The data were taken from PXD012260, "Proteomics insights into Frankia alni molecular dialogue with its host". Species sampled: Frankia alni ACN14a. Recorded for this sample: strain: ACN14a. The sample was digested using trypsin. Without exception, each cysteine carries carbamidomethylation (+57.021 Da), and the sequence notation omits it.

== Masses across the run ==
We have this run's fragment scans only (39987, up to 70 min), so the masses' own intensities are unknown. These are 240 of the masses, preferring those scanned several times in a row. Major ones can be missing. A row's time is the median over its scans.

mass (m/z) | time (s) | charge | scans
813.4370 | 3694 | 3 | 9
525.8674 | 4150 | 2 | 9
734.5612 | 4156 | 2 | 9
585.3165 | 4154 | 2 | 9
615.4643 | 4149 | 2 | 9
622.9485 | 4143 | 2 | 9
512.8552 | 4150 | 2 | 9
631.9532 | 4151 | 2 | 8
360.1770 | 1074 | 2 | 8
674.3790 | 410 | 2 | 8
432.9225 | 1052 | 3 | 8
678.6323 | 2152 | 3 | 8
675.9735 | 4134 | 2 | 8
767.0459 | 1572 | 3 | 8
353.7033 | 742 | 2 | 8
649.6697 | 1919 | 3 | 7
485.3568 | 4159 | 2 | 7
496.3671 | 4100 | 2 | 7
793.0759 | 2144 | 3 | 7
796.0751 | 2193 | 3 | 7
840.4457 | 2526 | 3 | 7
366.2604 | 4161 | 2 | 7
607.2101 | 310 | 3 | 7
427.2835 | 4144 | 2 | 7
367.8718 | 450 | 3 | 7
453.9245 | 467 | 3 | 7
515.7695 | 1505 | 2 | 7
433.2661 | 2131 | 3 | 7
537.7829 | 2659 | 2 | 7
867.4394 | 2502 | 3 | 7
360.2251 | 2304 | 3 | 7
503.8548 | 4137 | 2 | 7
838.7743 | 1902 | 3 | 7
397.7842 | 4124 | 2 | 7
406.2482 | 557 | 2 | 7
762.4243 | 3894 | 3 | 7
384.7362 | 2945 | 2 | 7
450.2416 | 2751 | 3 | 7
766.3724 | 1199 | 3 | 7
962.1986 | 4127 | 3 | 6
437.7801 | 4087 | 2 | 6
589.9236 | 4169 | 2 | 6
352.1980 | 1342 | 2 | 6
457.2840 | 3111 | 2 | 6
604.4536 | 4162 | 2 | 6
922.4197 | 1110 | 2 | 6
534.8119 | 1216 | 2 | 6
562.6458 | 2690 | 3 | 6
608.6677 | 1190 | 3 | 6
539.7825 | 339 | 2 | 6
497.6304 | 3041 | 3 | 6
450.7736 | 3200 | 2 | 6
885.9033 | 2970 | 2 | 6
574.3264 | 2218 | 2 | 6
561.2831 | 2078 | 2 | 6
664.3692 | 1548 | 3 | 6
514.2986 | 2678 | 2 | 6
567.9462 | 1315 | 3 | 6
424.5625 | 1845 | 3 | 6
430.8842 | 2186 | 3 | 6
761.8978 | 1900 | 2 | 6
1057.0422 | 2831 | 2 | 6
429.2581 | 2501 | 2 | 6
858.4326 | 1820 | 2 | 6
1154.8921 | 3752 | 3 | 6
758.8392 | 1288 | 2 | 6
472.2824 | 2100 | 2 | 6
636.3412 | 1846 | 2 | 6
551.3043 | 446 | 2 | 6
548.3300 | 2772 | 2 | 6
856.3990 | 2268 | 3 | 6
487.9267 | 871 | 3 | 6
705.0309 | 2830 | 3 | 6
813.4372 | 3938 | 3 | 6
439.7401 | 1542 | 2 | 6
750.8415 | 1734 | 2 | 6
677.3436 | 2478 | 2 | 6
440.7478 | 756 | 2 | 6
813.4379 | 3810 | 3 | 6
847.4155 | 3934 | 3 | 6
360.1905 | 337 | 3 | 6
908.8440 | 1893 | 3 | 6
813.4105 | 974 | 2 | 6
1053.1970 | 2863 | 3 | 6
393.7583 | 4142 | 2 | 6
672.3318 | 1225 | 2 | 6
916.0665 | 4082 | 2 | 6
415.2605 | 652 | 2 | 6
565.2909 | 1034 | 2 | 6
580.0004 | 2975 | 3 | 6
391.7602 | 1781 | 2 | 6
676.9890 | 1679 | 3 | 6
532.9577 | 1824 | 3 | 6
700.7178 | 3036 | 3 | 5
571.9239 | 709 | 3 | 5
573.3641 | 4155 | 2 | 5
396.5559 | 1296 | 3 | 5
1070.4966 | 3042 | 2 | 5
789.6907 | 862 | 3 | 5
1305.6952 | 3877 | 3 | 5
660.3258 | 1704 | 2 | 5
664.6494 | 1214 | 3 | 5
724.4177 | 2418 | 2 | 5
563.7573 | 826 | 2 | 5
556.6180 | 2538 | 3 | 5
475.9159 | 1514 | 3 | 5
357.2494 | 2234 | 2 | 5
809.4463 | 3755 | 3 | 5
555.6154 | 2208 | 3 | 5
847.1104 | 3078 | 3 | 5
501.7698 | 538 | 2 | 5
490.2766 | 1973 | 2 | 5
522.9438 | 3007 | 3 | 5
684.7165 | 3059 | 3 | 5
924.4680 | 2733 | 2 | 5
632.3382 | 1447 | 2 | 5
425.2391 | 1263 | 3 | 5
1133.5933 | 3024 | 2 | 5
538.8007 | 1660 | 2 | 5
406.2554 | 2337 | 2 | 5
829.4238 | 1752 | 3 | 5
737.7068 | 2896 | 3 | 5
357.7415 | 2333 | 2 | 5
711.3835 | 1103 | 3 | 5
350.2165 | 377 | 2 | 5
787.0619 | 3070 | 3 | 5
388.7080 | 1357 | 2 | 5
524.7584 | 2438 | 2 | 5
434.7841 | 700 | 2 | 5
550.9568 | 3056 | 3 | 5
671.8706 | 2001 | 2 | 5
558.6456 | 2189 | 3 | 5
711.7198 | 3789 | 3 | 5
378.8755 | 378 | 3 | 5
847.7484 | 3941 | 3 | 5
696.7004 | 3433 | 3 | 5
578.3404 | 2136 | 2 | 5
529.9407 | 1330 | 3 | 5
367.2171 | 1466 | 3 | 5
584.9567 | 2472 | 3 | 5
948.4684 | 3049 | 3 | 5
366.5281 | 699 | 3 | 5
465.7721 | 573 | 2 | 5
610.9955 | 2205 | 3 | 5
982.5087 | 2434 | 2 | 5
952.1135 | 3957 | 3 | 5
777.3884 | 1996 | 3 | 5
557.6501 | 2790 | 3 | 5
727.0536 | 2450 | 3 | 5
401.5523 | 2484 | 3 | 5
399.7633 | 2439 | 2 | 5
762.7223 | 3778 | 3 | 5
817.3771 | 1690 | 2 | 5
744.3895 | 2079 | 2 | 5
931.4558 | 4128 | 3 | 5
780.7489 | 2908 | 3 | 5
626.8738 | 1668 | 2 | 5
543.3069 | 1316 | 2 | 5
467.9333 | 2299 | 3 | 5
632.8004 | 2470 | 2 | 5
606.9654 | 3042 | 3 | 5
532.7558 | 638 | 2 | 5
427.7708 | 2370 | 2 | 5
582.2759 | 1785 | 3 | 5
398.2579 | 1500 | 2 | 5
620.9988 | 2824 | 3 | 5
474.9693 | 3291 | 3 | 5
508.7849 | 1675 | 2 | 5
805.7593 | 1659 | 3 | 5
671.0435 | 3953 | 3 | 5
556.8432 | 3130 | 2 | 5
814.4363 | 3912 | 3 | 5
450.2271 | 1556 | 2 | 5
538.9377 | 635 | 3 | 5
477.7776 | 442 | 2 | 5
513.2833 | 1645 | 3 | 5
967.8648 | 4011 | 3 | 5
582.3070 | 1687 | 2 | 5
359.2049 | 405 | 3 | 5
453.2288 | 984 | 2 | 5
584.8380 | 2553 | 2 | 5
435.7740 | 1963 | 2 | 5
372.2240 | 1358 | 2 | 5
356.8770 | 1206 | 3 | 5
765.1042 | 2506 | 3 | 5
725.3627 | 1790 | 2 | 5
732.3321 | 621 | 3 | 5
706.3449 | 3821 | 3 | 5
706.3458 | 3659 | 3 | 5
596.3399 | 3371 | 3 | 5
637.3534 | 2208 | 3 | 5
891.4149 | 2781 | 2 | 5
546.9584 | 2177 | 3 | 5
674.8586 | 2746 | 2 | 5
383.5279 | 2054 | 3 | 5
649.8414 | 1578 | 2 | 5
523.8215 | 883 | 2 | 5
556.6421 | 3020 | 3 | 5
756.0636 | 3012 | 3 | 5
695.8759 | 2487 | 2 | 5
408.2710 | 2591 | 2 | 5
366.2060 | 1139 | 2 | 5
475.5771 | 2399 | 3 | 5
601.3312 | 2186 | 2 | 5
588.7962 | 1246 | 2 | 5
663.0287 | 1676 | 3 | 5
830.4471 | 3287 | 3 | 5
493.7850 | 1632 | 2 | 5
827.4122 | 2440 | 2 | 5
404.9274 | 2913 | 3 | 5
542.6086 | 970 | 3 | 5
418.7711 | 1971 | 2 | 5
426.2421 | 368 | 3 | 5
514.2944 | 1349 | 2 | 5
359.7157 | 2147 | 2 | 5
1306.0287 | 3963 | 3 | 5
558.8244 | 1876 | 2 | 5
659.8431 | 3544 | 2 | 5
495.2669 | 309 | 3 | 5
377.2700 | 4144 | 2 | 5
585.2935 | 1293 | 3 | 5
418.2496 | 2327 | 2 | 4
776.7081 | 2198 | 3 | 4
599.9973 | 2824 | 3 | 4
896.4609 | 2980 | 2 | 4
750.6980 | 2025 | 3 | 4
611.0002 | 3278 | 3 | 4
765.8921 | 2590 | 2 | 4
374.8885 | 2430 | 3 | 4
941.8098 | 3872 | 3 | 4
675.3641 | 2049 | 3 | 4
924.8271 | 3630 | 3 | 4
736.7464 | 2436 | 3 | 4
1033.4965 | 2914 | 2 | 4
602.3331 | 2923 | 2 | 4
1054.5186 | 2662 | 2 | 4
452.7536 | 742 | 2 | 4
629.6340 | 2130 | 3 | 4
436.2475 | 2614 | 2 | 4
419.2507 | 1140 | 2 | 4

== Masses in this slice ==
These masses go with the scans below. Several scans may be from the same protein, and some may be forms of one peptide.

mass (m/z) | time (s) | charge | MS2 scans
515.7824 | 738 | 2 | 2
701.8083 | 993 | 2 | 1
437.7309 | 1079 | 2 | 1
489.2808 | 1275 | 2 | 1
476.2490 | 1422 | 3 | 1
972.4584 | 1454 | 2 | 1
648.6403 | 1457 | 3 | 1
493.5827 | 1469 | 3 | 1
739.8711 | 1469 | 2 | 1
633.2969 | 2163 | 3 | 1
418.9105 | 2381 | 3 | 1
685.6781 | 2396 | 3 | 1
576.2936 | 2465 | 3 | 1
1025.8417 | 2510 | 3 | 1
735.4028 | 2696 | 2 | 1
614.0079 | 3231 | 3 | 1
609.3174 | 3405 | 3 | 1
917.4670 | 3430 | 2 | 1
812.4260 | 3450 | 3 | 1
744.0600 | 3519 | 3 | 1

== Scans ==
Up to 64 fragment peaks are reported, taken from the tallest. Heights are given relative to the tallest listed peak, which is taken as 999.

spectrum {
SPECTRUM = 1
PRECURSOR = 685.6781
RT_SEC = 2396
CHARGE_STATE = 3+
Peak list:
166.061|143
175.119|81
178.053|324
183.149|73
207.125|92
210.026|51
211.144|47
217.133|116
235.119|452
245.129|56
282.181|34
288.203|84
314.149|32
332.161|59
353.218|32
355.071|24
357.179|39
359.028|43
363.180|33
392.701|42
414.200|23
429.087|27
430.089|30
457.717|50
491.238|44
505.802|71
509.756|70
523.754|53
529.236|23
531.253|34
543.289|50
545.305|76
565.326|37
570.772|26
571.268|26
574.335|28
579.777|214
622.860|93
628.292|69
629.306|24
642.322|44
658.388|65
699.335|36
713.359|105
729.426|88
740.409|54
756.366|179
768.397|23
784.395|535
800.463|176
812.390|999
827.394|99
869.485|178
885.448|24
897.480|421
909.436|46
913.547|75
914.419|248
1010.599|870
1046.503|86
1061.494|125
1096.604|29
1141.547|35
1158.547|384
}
Best hit: DGRAEIAAIPFSAGAHQGMR
P(correct): 99%
Other possibilities: none
Source protein: DNA-binding protein (FRAAL5502, Q0REH5)
Labelled peaks: {"175.12": "y1", "282.18": "internal AIP", "314.15": "internal PFS-18", "332.16": "internal PFS", "353.22": "internal AAIP", "357.18": "b7^2", "363.18": "y3", "392.70": "b8^2", "414.20": "y8^2", "457.72": "y9^2", "491.24": "y4", "529.24": "b5", "531.25": "y10^2", "570.77": "y11-18^2", "571.27": "y11-17^2", "579.78": "y11^2", "628.29": "y5", "642.32": "b6", "699.34": "y6", "713.36": "b7", "784.40": "b8", "827.39": "y8", "869.49": "a9", "897.48": "b9", "914.42": "y9", "1061.49": "y10", "1158.55": "y11"}

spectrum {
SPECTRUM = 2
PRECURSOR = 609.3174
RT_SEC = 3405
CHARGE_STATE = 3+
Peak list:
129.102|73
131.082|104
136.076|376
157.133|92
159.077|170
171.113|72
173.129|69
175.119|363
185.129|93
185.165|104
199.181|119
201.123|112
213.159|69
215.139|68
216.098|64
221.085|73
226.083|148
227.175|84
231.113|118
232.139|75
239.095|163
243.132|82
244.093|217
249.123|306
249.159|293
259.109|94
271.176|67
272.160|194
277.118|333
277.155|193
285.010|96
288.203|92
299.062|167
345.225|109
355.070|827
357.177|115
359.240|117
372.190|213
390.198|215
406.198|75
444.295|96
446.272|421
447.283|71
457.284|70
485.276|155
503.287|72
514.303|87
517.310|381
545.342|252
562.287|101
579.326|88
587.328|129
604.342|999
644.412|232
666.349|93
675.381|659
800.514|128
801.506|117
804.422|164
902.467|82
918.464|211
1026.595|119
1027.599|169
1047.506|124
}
Best hit: EFLIYLENEASASAIR
P(correct): 99%
Other possibilities: none
Source protein: DNA-binding protein (FRAAL5502, Q0REH5)
Labelled peaks: {"131.08": "internal AS-28", "136.08": "imm Y", "157.13": "internal AI-28", "159.08": "internal AS", "175.12": "y1", "185.13": "internal AI", "199.18": "internal LI-28", "215.14": "internal LE-28", "216.10": "internal EN-28", "226.08": "internal EN-18", "227.18": "internal LI", "243.13": "internal LE", "244.09": "internal EN", "249.12": "a2", "249.16": "internal IY-28", "259.11": "b2-18", "271.18": "y2-17", "272.16": "internal SAI", "277.12": "b2", "277.16": "internal IY", "288.20": "y2", "357.18": "internal LEN", "359.24": "y3", "372.19": "b3-18", "390.20": "b3", "406.20": "internal YLE", "446.27": "y4", "485.28": "b4-18", "503.29": "b4", "517.31": "y5", "604.34": "y6", "666.35": "b5", "675.38": "y7", "804.42": "y8", "918.46": "y9", "1047.51": "y10"}

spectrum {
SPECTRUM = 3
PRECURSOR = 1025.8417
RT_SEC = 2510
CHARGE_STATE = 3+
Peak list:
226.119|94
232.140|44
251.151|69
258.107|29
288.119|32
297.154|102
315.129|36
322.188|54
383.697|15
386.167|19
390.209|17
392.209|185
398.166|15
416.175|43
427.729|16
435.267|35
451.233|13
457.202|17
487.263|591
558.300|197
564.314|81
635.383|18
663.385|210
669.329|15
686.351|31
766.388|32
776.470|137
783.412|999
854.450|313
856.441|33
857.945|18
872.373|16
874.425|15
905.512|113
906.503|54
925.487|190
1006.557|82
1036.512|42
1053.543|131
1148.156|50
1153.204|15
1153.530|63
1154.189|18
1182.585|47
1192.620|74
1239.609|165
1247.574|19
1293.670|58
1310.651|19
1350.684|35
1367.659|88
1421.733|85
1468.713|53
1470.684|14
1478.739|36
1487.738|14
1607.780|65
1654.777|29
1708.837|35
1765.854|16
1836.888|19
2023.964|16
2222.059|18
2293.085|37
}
Best hit: LHALEVIETGETGAGETGAGEQAAPQAPGTGR
P(correct): 99%
Other possibilities: none
Source protein: Methyltransferase type 12 (FRAAL1908, Q0RPH5)
Labelled peaks: {"226.12": "internal PQ", "232.14": "y2", "251.15": "b2", "258.11": "internal EQ", "288.12": "internal ETG", "297.15": "internal APQ", "315.13": "internal GEQ", "322.19": "b3", "383.70": "y8-17^2", "386.17": "internal AGEQ", "390.21": "y4", "392.21": "y8^2", "427.73": "y9^2", "435.27": "b4", "451.23": "internal HALE", "487.26": "y5", "558.30": "y6", "564.31": "b5", "635.38": "a6", "663.39": "b6", "669.33": "y7-17", "686.35": "y7", "766.39": "y8-17", "776.47": "b7", "783.41": "y8", "854.45": "y9", "874.43": "b18-18^2", "905.51": "b8", "925.49": "y10", "1006.56": "b9", "1036.51": "y11-17", "1053.54": "y11", "1182.59": "y12", "1192.62": "b11", "1239.61": "y13", "1293.67": "b12", "1310.65": "y14", "1350.68": "b13", "1367.66": "y15", "1421.73": "b14", "1468.71": "y16", "1478.74": "b15", "1607.78": "b16", "1654.78": "y18", "1708.84": "b17", "1765.85": "b18", "1836.89": "b19", "2222.06": "b23", "2293.09": "b24"}

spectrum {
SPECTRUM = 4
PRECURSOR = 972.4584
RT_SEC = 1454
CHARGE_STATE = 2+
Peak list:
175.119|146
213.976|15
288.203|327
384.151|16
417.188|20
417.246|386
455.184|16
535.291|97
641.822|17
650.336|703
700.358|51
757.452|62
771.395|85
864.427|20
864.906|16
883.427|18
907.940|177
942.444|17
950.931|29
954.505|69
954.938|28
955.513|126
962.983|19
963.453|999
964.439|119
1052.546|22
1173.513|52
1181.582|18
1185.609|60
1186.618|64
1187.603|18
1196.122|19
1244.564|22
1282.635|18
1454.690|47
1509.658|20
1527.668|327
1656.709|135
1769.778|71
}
Best hit: ESGGAAGDTEAARAPADELR
P(correct): 90%
Other possibilities: none
Source protein: Intracellular proteinase with glutamine amidotransferase-like domain (Partial match) (FRAAL5336, Q0REY3)
Labelled peaks: {"175.12": "y1", "288.20": "y2", "384.15": "b5-18", "417.25": "y3", "455.18": "b6-18", "535.29": "y10^2", "641.82": "y12-17^2", "650.34": "y12^2", "700.36": "y6", "771.40": "y7", "864.43": "y18^2", "907.94": "y19^2", "963.45": "p-18^2", "1052.55": "y10-17", "1173.51": "b13", "1181.58": "y11-17", "1282.64": "y12-17", "1454.69": "y14-17", "1509.66": "b17-18", "1527.67": "b17", "1656.71": "b18"}

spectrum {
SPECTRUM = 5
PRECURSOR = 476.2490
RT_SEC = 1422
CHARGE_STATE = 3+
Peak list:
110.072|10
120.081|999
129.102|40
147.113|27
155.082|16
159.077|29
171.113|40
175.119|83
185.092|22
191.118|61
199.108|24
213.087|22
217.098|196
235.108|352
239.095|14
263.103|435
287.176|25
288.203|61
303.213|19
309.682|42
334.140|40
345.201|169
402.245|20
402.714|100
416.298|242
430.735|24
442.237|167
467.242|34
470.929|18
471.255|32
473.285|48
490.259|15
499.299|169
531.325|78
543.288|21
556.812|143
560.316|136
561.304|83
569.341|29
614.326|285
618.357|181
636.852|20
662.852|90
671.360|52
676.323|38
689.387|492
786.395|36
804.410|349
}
Best hit: TPDDGATRLPVQR selected as M+1
P(correct): 90%
Other possibilities: none
Source protein: Methyltransferase type 12 (FRAAL1908, Q0RPH5)
Labelled peaks: {"171.11": "a2", "175.12": "y1", "199.11": "b2", "402.25": "y3", "442.24": "y12^3", "499.30": "y4", "556.81": "y10^2", "614.33": "y11^2", "662.85": "y12^2"}

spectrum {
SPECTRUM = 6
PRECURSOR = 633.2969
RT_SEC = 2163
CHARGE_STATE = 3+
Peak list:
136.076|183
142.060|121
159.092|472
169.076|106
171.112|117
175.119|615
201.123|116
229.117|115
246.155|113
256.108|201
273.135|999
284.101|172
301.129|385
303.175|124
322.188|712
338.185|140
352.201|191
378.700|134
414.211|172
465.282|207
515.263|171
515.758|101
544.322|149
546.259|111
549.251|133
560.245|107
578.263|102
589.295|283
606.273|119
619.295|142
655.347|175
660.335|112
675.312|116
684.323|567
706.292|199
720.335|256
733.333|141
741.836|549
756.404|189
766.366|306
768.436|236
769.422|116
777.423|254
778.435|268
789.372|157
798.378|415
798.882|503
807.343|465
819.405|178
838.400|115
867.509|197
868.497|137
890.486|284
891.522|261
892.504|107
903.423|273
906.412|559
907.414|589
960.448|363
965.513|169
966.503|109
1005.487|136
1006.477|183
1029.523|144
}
Best hit: NWLDVGGGHGHFCNVAR selected as M+2
P(correct): 99%
Other possibilities: none
Source protein: Methyltransferase type 12 (FRAAL1908, Q0RPH5)
Labelled peaks: {"159.09": "imm W", "175.12": "y1", "246.16": "y2", "273.14": "a2", "284.10": "b2-17", "301.13": "b2", "414.21": "b3", "549.25": "y9^2", "606.27": "y11^2", "619.30": "y5", "684.32": "y13^2", "733.33": "y14-17^2", "741.84": "y14^2", "766.37": "y6", "789.37": "y15-18^2", "798.38": "y15^2", "798.88": "y15^2+i", "903.42": "y7", "960.45": "y8"}

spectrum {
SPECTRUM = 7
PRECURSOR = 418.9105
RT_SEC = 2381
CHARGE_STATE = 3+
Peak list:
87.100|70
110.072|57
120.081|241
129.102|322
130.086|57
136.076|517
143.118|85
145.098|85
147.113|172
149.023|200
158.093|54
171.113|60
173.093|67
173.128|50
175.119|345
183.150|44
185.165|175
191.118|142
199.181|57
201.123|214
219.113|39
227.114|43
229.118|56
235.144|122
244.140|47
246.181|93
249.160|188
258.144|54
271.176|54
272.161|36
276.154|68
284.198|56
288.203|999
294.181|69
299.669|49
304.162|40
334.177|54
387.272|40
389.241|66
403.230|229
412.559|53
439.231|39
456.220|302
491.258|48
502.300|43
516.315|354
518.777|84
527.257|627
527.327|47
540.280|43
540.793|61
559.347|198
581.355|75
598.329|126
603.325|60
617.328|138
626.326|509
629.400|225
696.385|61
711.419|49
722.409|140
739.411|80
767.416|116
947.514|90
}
Best hit: SRPDAVILDIR
P(correct): 99%
Other possibilities: none
Source protein: Two-component system response regulator (Partial match) (FRAAL0113, Q0RUE7)
Labelled peaks: {"143.12": "internal AV-28", "158.09": "y1-17", "171.11": "internal AV", "175.12": "y1", "201.12": "internal LD-28", "227.11": "b2-17", "229.12": "internal LD", "244.14": "b2", "271.18": "y2-17", "284.20": "internal AVI", "288.20": "y2", "403.23": "y3", "456.22": "b4", "516.32": "y4", "527.26": "b5", "598.33": "a6", "626.33": "b6", "629.40": "y5", "711.42": "a7", "739.41": "b7"}
Probably co-isolated: IYGILEK [z=2] - y1 147.11, y2 276.15, b3 334.18, y3 389.24, y5 559.35, y6 722.41

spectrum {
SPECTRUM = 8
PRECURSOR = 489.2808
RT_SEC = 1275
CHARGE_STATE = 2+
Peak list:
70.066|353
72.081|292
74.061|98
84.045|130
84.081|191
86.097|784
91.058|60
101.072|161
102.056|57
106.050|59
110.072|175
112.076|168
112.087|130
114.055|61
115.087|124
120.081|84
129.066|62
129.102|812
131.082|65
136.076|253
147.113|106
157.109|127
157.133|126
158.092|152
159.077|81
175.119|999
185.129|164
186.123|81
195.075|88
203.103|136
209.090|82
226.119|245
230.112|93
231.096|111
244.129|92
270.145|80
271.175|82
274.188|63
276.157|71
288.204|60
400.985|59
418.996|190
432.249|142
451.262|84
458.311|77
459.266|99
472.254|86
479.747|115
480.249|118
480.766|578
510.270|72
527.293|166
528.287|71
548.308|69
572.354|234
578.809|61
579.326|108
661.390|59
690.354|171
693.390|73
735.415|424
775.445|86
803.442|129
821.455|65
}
Best hit: RQLEYLR
P(correct): 99%
Other possibilities: none
Source protein: DNA-binding protein (FRAAL5502, Q0REH5)
Labelled peaks: {"84.05": "imm E-18", "86.10": "imm L/I", "101.07": "imm Q", "102.06": "imm E", "112.09": "imm R-17", "136.08": "imm Y", "157.11": "y1-18", "158.09": "y1-17", "175.12": "y1", "271.18": "y2-17", "288.20": "y2", "451.26": "y3", "480.77": "p-17^2", "510.27": "b4-17", "527.29": "b4", "690.35": "b5", "693.39": "y5", "775.45": "a6", "803.44": "b6", "821.46": "y6"}

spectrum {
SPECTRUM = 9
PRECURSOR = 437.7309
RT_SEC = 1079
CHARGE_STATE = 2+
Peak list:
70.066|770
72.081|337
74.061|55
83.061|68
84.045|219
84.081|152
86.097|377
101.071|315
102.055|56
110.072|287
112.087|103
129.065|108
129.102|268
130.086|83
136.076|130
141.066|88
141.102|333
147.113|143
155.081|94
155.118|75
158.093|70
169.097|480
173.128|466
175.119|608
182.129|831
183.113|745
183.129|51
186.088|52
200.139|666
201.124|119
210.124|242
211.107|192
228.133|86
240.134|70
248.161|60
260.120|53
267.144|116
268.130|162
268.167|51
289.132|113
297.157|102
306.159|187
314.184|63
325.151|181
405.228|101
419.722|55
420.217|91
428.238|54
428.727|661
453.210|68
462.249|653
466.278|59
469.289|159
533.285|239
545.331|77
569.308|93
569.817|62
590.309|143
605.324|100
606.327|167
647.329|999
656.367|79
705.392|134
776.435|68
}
Best hit: QVGGAGVMR
P(correct): 99%
Other possibilities: none
Source protein: DNA-binding protein (FRAAL5502, Q0REH5)
Labelled peaks: {"72.08": "imm V", "84.05": "imm Q-17", "101.07": "a1", "112.09": "imm R-17", "129.07": "internal GA", "158.09": "y1-17", "175.12": "y1", "186.09": "internal GGA", "200.14": "a2", "210.12": "b2-18", "211.11": "b2-17", "228.13": "b2", "267.14": "y5^2", "268.13": "b3-17", "289.13": "y2-17", "306.16": "y2", "325.15": "b4-17", "405.23": "y3", "428.73": "p-18^2", "453.21": "b6-17", "462.25": "y4", "533.29": "y5", "569.31": "b7", "590.31": "y6", "647.33": "y7"}

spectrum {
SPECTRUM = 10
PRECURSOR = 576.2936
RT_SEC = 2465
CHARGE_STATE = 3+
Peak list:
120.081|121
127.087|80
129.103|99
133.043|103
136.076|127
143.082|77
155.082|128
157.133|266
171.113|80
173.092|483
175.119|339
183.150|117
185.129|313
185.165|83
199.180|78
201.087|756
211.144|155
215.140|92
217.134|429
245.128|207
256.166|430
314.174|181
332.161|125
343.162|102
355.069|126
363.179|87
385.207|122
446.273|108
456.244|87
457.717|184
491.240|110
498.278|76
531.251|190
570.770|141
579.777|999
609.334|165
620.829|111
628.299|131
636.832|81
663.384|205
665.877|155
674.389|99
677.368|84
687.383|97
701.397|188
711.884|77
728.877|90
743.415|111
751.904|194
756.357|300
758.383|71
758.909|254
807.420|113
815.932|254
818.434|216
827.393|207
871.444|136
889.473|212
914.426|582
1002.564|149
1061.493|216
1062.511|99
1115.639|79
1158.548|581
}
Relative to scan 1, this peptide measures about 328.15 Da lighter. Recurring here: scan 1's y5, y8, y9, y9^2, y10, y10^2, y11 and y11^2. Moved by the same mass: that scan's b5 to 201.09 (b2 here), b6 to 314.17 (b3 here), b7 to 385.21 (b4 here), b8 to 456.24 (b5 here).
Best hit: AEIAAIPFSAGAHQGMR
P(correct): 99%
Other possibilities: none
Source protein: DNA-binding protein (FRAAL5502, Q0REH5)
Labelled peaks: {"120.08": "imm F", "143.08": "internal AA", "157.13": "internal IA-28", "173.09": "a2", "175.12": "y1", "183.15": "internal IP-28", "185.13": "internal IA", "201.09": "b2", "211.14": "internal IP", "217.13": "internal PF-28", "245.13": "internal PF", "256.17": "internal IAA", "314.17": "b3", "332.16": "internal PFS", "363.18": "y3", "385.21": "b4", "456.24": "b5", "457.72": "y9^2", "491.24": "y4", "531.25": "y10^2", "570.77": "y11-18^2", "579.78": "y11^2", "628.30": "y5", "756.36": "y7", "827.39": "y8", "914.43": "y9", "1061.49": "y10", "1158.55": "y11"}

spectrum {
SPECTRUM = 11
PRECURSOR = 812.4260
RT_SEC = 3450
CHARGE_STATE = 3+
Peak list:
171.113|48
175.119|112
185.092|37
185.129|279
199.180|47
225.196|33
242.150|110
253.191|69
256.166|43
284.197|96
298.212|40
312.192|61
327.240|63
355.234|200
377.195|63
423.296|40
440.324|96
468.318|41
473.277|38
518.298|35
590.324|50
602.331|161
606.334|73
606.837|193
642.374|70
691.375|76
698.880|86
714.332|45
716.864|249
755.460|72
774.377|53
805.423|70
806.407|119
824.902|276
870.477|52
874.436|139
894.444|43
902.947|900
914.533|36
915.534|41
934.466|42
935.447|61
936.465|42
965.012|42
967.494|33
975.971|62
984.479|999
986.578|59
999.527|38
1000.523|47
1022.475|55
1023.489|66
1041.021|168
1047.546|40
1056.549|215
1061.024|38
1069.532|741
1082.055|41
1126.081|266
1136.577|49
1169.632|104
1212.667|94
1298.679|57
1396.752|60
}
Best hit: ALLGLYGVTDNDRIESLVEMAR
P(correct): 99%
Other possibilities: none
Source protein: DNA-binding protein (FRAAL5502, Q0REH5)
Labelled peaks: {"171.11": "internal LG", "175.12": "y1", "185.13": "b2", "284.20": "internal LLG", "298.21": "b3", "327.24": "a4", "355.23": "b4", "377.20": "y3", "440.32": "a5", "468.32": "b5", "602.33": "y10^2", "716.86": "y12^2", "774.38": "y13^2", "805.42": "y7", "824.90": "y14^2", "874.44": "y15^2", "902.95": "y16^2", "934.47": "y8", "975.97": "y17-17^2", "984.48": "y17^2", "1041.02": "y18^2", "1047.55": "y9", "1061.02": "y19-17^2", "1069.53": "y19^2", "1126.08": "y20^2"}

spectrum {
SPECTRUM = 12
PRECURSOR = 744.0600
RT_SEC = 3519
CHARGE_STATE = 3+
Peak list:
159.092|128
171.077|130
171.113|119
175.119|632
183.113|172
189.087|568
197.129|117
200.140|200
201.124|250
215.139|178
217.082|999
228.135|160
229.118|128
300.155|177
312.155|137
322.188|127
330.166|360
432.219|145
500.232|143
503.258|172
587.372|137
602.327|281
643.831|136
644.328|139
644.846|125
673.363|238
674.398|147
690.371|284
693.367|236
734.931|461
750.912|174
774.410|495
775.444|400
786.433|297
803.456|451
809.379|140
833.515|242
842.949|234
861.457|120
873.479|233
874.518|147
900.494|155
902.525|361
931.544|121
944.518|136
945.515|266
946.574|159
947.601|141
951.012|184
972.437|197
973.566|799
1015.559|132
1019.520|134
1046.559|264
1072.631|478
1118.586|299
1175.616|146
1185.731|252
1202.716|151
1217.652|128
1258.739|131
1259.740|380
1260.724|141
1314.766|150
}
Best hit: SELTDLADAELVAVIQVCKR
P(correct): 99%
Other possibilities: none
Source protein: Methyltransferase type 12 (FRAAL1908, Q0RPH5)
Labelled peaks: {"171.11": "internal VA", "175.12": "y1", "189.09": "a2", "197.13": "internal LT-18", "200.14": "internal QV-28", "201.12": "internal DL-28", "215.14": "internal LT", "217.08": "b2", "228.14": "internal QV", "229.12": "internal DL", "300.16": "internal DLA", "312.16": "b3-18", "330.17": "b3", "690.37": "y5", "750.91": "y13^2", "786.43": "y14^2", "803.46": "y6", "900.49": "y16^2", "902.53": "y7", "951.01": "y17^2", "973.57": "y8", "1072.63": "y9", "1314.77": "y11"}
Probably co-isolated: GVLSPVHVDDVVAAVTAVAAADR [z=3] - y4 432.22, y5 503.26, y6 602.33, y7 673.36, y8 774.41, y9 873.48, y10 944.52, y11 1015.56, b10 1019.52, b11 1118.59, b12 1217.65

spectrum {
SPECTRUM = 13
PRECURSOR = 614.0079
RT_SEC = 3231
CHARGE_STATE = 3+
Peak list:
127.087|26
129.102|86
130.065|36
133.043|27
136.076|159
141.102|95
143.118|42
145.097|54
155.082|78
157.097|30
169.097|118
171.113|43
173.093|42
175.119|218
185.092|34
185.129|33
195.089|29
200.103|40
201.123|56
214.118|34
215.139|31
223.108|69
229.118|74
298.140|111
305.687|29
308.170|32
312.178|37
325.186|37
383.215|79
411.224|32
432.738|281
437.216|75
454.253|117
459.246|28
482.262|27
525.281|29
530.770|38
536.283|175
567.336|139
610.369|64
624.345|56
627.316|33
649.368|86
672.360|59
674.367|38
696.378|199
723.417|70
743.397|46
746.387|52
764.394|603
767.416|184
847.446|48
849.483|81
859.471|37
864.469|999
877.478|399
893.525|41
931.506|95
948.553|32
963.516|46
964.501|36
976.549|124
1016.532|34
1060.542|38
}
Best hit: HGLEVLDLVPAELAAHR
P(correct): 99%
Other possibilities: none
Source protein: Methyltransferase type 12 (FRAAL1908, Q0RPH5)
Labelled peaks: {"141.10": "internal PA-28", "143.12": "internal GL-28", "169.10": "internal PA", "171.11": "internal GL", "175.12": "y1", "185.13": "internal LA", "195.09": "b2", "201.12": "internal EV-28", "229.12": "internal EV", "298.14": "internal PAE", "308.17": "b3", "312.18": "y2", "325.19": "b6^2", "383.22": "y3", "411.22": "internal PAEL", "432.74": "y8^2", "437.22": "b4", "454.25": "y4", "482.26": "internal PAELA", "536.28": "b5", "567.34": "y5", "649.37": "b6", "696.38": "y6", "746.39": "b7-18", "764.39": "b7", "767.42": "y7", "847.45": "y8-17", "849.48": "a8", "859.47": "b8-18", "864.47": "y8", "877.48": "b8", "948.55": "a9", "976.55": "b9"}

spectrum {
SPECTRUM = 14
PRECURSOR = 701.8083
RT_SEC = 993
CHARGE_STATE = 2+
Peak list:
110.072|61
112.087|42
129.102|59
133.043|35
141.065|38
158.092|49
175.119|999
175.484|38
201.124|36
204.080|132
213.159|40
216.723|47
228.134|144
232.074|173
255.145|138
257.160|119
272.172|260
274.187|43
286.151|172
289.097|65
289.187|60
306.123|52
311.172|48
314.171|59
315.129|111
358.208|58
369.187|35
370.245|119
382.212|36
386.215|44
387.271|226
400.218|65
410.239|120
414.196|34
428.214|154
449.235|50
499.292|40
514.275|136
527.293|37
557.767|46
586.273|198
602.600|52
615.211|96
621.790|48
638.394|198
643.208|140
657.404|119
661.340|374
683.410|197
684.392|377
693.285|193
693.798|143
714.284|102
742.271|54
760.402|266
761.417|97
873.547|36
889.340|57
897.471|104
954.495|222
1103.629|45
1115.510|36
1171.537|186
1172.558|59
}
Best hit: CAGCGHVFQNPR
P(correct): 99%
Other possibilities: none
Source protein: Methyltransferase type 12 (FRAAL1908, Q0RPH5)
Labelled peaks: {"110.07": "imm H", "112.09": "imm R-17", "133.04": "a1", "158.09": "y1-17", "175.12": "y1", "204.08": "a2", "232.07": "b2", "255.15": "y2-17", "272.17": "y2", "289.10": "b3", "369.19": "y3-17", "386.22": "y3", "449.24": "y7^2", "514.28": "y4", "557.77": "y9^2", "586.27": "y10^2", "615.21": "a6", "621.79": "y11^2", "643.21": "b6", "661.34": "y5", "693.29": "p-17^2", "714.28": "a7", "742.27": "b7", "760.40": "y6", "889.34": "b8", "897.47": "y7", "954.50": "y8", "1171.54": "y10"}

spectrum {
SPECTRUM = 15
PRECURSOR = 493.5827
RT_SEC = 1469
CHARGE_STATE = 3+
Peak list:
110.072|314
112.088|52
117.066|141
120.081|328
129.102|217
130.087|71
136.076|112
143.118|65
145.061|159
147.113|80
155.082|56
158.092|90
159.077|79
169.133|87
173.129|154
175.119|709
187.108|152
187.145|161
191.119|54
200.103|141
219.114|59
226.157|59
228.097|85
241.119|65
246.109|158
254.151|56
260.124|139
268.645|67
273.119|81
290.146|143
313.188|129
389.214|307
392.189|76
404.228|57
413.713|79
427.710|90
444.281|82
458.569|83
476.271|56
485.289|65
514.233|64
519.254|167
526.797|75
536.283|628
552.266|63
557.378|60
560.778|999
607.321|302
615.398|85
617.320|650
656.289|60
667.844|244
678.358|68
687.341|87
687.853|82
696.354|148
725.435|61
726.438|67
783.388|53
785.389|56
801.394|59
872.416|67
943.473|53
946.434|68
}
Best hit: SGTIGRDNAAFVDR
P(correct): 99%
Other possibilities: none
Source protein: DNA-binding protein (FRAAL5502, Q0REH5)
Labelled peaks: {"112.09": "imm R-17", "117.07": "a2", "120.08": "imm F", "145.06": "b2", "158.09": "y1-17", "159.08": "internal GT", "175.12": "y1", "191.12": "internal AF-28", "219.11": "internal AF", "228.10": "b3-18", "246.11": "b3", "268.65": "y4^2", "273.12": "y2-17", "290.15": "y2", "389.21": "y3", "392.19": "b8-18^2", "427.71": "b9-18^2", "519.25": "y4-17", "536.28": "y4", "552.27": "y10-17^2", "560.78": "y10^2", "607.32": "y5", "617.32": "y11^2", "667.84": "y12^2", "678.36": "y6", "687.34": "b7", "696.35": "y13^2", "872.42": "b9"}

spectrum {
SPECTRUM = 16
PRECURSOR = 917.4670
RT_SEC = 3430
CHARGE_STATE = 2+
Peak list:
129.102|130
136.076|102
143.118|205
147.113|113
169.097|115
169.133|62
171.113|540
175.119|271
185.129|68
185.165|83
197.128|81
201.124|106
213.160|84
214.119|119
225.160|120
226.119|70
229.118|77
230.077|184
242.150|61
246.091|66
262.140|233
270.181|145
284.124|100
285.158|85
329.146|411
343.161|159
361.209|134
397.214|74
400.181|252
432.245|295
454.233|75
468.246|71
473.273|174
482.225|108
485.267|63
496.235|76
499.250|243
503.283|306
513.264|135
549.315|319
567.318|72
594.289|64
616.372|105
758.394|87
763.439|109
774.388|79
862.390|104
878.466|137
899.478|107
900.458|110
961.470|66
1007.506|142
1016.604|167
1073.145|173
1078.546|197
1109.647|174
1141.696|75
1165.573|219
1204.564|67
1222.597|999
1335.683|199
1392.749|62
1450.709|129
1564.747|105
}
Best hit: unassigned

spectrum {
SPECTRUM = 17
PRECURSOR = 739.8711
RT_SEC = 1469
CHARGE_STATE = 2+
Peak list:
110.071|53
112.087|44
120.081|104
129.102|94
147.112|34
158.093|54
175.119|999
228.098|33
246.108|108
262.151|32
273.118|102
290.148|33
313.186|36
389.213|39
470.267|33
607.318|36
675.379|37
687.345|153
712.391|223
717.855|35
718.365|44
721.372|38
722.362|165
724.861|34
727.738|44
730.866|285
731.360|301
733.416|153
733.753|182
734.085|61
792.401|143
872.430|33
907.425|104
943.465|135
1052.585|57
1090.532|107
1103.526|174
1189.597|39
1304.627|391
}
Same neutral mass as scan 15, in a different charge state and at about the same time. Shared peaks include that scan's b3, b7, b9, y1, y2, y3 and y5.
Best hit: SGTIGRDNAAFVDR
P(correct): 99%
Other possibilities: none
Source protein: DNA-binding protein (FRAAL5502, Q0REH5)
Labelled peaks: {"112.09": "imm R-17", "120.08": "imm F", "158.09": "y1-17", "175.12": "y1", "228.10": "b3-18", "246.11": "b3", "273.12": "y2-17", "290.15": "y2", "389.21": "y3", "607.32": "y5", "687.35": "b7", "730.87": "p-18^2", "731.36": "p-17^2", "792.40": "y7", "872.43": "b9", "907.43": "y8", "943.47": "b10", "1090.53": "b11", "1103.53": "y10-17", "1189.60": "b12", "1304.63": "b13"}

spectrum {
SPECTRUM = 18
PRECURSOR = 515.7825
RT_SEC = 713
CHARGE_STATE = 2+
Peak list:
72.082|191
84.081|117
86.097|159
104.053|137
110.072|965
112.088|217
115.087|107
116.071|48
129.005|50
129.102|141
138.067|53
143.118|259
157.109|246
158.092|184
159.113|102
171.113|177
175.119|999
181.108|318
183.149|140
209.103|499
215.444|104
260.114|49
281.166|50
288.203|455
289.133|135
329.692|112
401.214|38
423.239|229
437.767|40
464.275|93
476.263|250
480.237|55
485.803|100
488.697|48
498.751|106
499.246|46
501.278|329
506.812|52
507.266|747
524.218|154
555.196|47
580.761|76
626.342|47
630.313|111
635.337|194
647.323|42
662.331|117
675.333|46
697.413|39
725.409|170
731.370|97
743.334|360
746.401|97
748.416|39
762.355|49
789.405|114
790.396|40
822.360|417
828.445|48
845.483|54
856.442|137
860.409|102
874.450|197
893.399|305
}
Compared with scan 9, this peptide measures about 156.10 Da heavier. Shared peaks include scan 9's y1 and y7. Moved by the same mass: that scan's b7 to 725.41 (b8 here), y6 to 746.40 (y8 here).
Best hit: RQVGGAGVMR
P(correct): 99%
Other possibilities: none
Source protein: DNA-binding protein (FRAAL5502, Q0REH5)
Labelled peaks: {"72.08": "imm V", "104.05": "imm M", "112.09": "imm R-17", "157.11": "y1-18", "158.09": "y1-17", "175.12": "y1", "289.13": "y2-17", "423.24": "b4-18", "507.27": "p-17^2", "626.34": "b7", "630.31": "y7-17", "647.32": "y7", "697.41": "a8", "725.41": "b8", "746.40": "y8", "856.44": "b9", "874.45": "y9"}
Probably co-isolated: HACADMAVR [z=2] - b2 209.10, y4 476.26, b5 555.20, y6 662.33, y7 822.36, y8 893.40

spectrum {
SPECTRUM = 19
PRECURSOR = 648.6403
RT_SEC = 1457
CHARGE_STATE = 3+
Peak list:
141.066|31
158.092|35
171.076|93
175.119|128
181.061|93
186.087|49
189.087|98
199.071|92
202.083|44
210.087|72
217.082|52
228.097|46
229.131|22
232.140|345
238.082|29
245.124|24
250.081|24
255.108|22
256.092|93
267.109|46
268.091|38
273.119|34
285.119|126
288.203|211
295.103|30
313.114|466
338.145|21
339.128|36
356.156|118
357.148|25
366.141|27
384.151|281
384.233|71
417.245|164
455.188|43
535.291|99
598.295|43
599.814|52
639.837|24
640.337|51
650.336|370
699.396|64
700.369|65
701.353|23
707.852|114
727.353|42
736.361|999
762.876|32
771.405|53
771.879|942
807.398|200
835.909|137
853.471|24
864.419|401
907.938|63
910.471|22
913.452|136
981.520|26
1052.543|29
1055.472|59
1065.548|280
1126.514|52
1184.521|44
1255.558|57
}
Same neutral mass as scan 4, at another charge and at about the same time. Shared peaks include that scan's y2, y3, y6, y7, y10^2, y12^2, y18^2 and y19^2.
Best hit: ESGGAAGDTEAARAPADELR
P(correct): 99%
Other possibilities: none
Source protein: Intracellular proteinase with glutamine amidotransferase-like domain (Partial match) (FRAAL5336, Q0REY3)
Labelled peaks: {"158.09": "y1-17", "175.12": "y1", "186.09": "internal GGA", "189.09": "a2", "199.07": "b2-18", "202.08": "internal SGG", "217.08": "b2", "256.09": "b3-18", "273.12": "internal SGGA", "288.20": "y2", "313.11": "b4-18", "384.15": "b5-18", "417.25": "y3", "455.19": "b6-18", "535.29": "y10^2", "599.81": "y11^2", "650.34": "y12^2", "700.37": "y6", "707.85": "y13^2", "727.35": "y14-18^2", "736.36": "y14^2", "762.88": "y15-18^2", "771.41": "y7", "771.88": "y15^2", "807.40": "y16^2", "835.91": "y17^2", "864.42": "y18^2", "907.94": "y19^2", "910.47": "y8-17", "981.52": "y9-17", "1052.54": "y10-17"}

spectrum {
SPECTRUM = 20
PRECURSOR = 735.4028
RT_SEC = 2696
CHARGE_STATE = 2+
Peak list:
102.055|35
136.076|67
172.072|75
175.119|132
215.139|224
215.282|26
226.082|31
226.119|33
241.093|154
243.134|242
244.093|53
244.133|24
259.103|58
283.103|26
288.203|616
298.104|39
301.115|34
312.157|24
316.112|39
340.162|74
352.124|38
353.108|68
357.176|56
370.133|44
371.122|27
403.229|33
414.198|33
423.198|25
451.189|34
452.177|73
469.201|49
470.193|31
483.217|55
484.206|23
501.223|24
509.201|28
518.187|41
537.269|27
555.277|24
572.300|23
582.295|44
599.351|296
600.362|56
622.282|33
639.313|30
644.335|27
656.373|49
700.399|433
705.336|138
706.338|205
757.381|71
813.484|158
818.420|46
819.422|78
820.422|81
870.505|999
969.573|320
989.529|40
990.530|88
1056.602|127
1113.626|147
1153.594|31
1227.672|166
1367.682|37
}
Best hit: IENGSVGITPVDLR
P(correct): 99%
Other possibilities: none
Source protein: DNA-binding protein (FRAAL5502, Q0REH5)
Labelled peaks: {"102.06": "imm E", "172.07": "internal NG", "175.12": "y1", "215.14": "a2", "226.08": "internal EN-18", "241.09": "internal NGS-18", "243.13": "b2", "244.09": "internal EN", "259.10": "internal NGS", "283.10": "internal ENG-18", "288.20": "y2", "301.12": "internal ENG", "312.16": "internal PVD", "357.18": "b3", "403.23": "y3", "414.20": "b4", "483.22": "b5-18", "484.21": "b5-17", "599.35": "y5", "639.31": "b7-18", "700.40": "y6", "813.48": "y7", "870.51": "y8", "969.57": "y9", "1056.60": "y10", "1113.63": "y11", "1227.67": "y12"}

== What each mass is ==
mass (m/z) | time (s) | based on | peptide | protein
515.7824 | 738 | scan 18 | RQVGGAGVMR | DNA-binding protein (Q0REH5)
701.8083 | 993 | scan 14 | CAGCGHVFQNPR | Methyltransferase type 12 (Q0RPH5)
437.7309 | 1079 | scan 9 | QVGGAGVMR | DNA-binding protein (Q0REH5)
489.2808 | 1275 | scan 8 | RQLEYLR | DNA-binding protein (Q0REH5)
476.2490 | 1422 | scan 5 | TPDDGATRLPVQR selected as M+1 | Methyltransferase type 12 (Q0RPH5)
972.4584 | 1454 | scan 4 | ESGGAAGDTEAARAPADELR | Intracellular proteinase with glutamine amidotransferase-like domain (Partial match) (Q0REY3)
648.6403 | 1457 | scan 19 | ESGGAAGDTEAARAPADELR | Intracellular proteinase with glutamine amidotransferase-like domain (Partial match) (Q0REY3)
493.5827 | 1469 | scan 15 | SGTIGRDNAAFVDR | DNA-binding protein (Q0REH5)
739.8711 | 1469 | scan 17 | SGTIGRDNAAFVDR | DNA-binding protein (Q0REH5)
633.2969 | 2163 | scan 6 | NWLDVGGGHGHFCNVAR selected as M+2 | Methyltransferase type 12 (Q0RPH5)
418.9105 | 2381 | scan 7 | SRPDAVILDIR | Two-component system response regulator (Partial match) (Q0RUE7)
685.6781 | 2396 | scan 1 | DGRAEIAAIPFSAGAHQGMR | DNA-binding protein (Q0REH5)
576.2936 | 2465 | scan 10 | AEIAAIPFSAGAHQGMR | DNA-binding protein (Q0REH5)
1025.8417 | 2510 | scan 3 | LHALEVIETGETGAGETGAGEQAAPQAPGTGR | Methyltransferase type 12 (Q0RPH5)
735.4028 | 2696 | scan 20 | IENGSVGITPVDLR | DNA-binding protein (Q0REH5)
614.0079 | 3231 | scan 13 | HGLEVLDLVPAELAAHR | Methyltransferase type 12 (Q0RPH5)
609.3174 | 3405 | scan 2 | EFLIYLENEASASAIR | DNA-binding protein (Q0REH5)
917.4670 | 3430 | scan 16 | unassigned | -
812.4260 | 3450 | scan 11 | ALLGLYGVTDNDRIESLVEMAR | DNA-binding protein (Q0REH5)
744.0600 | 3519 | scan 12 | SELTDLADAELVAVIQVCKR | Methyltransferase type 12 (Q0RPH5)

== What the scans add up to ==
- Scans 1, 2, 8, 9, 10, 11, 15, 17, 18 and 20: 9 peptides of DNA-binding protein (FRAAL5502, Q0REH5). These scans cover residues 20-55, 72-87, 110-123, 154-170 and 175-194 of its 276 residues.
- Scans 3, 5, 6, 12, 13 and 14: 6 peptides of Methyltransferase type 12 (FRAAL1908, Q0RPH5). These scans cover residues 17-48, 77-93, 145-164, 182-194, 371-382 and 428-444 of its 655 residues.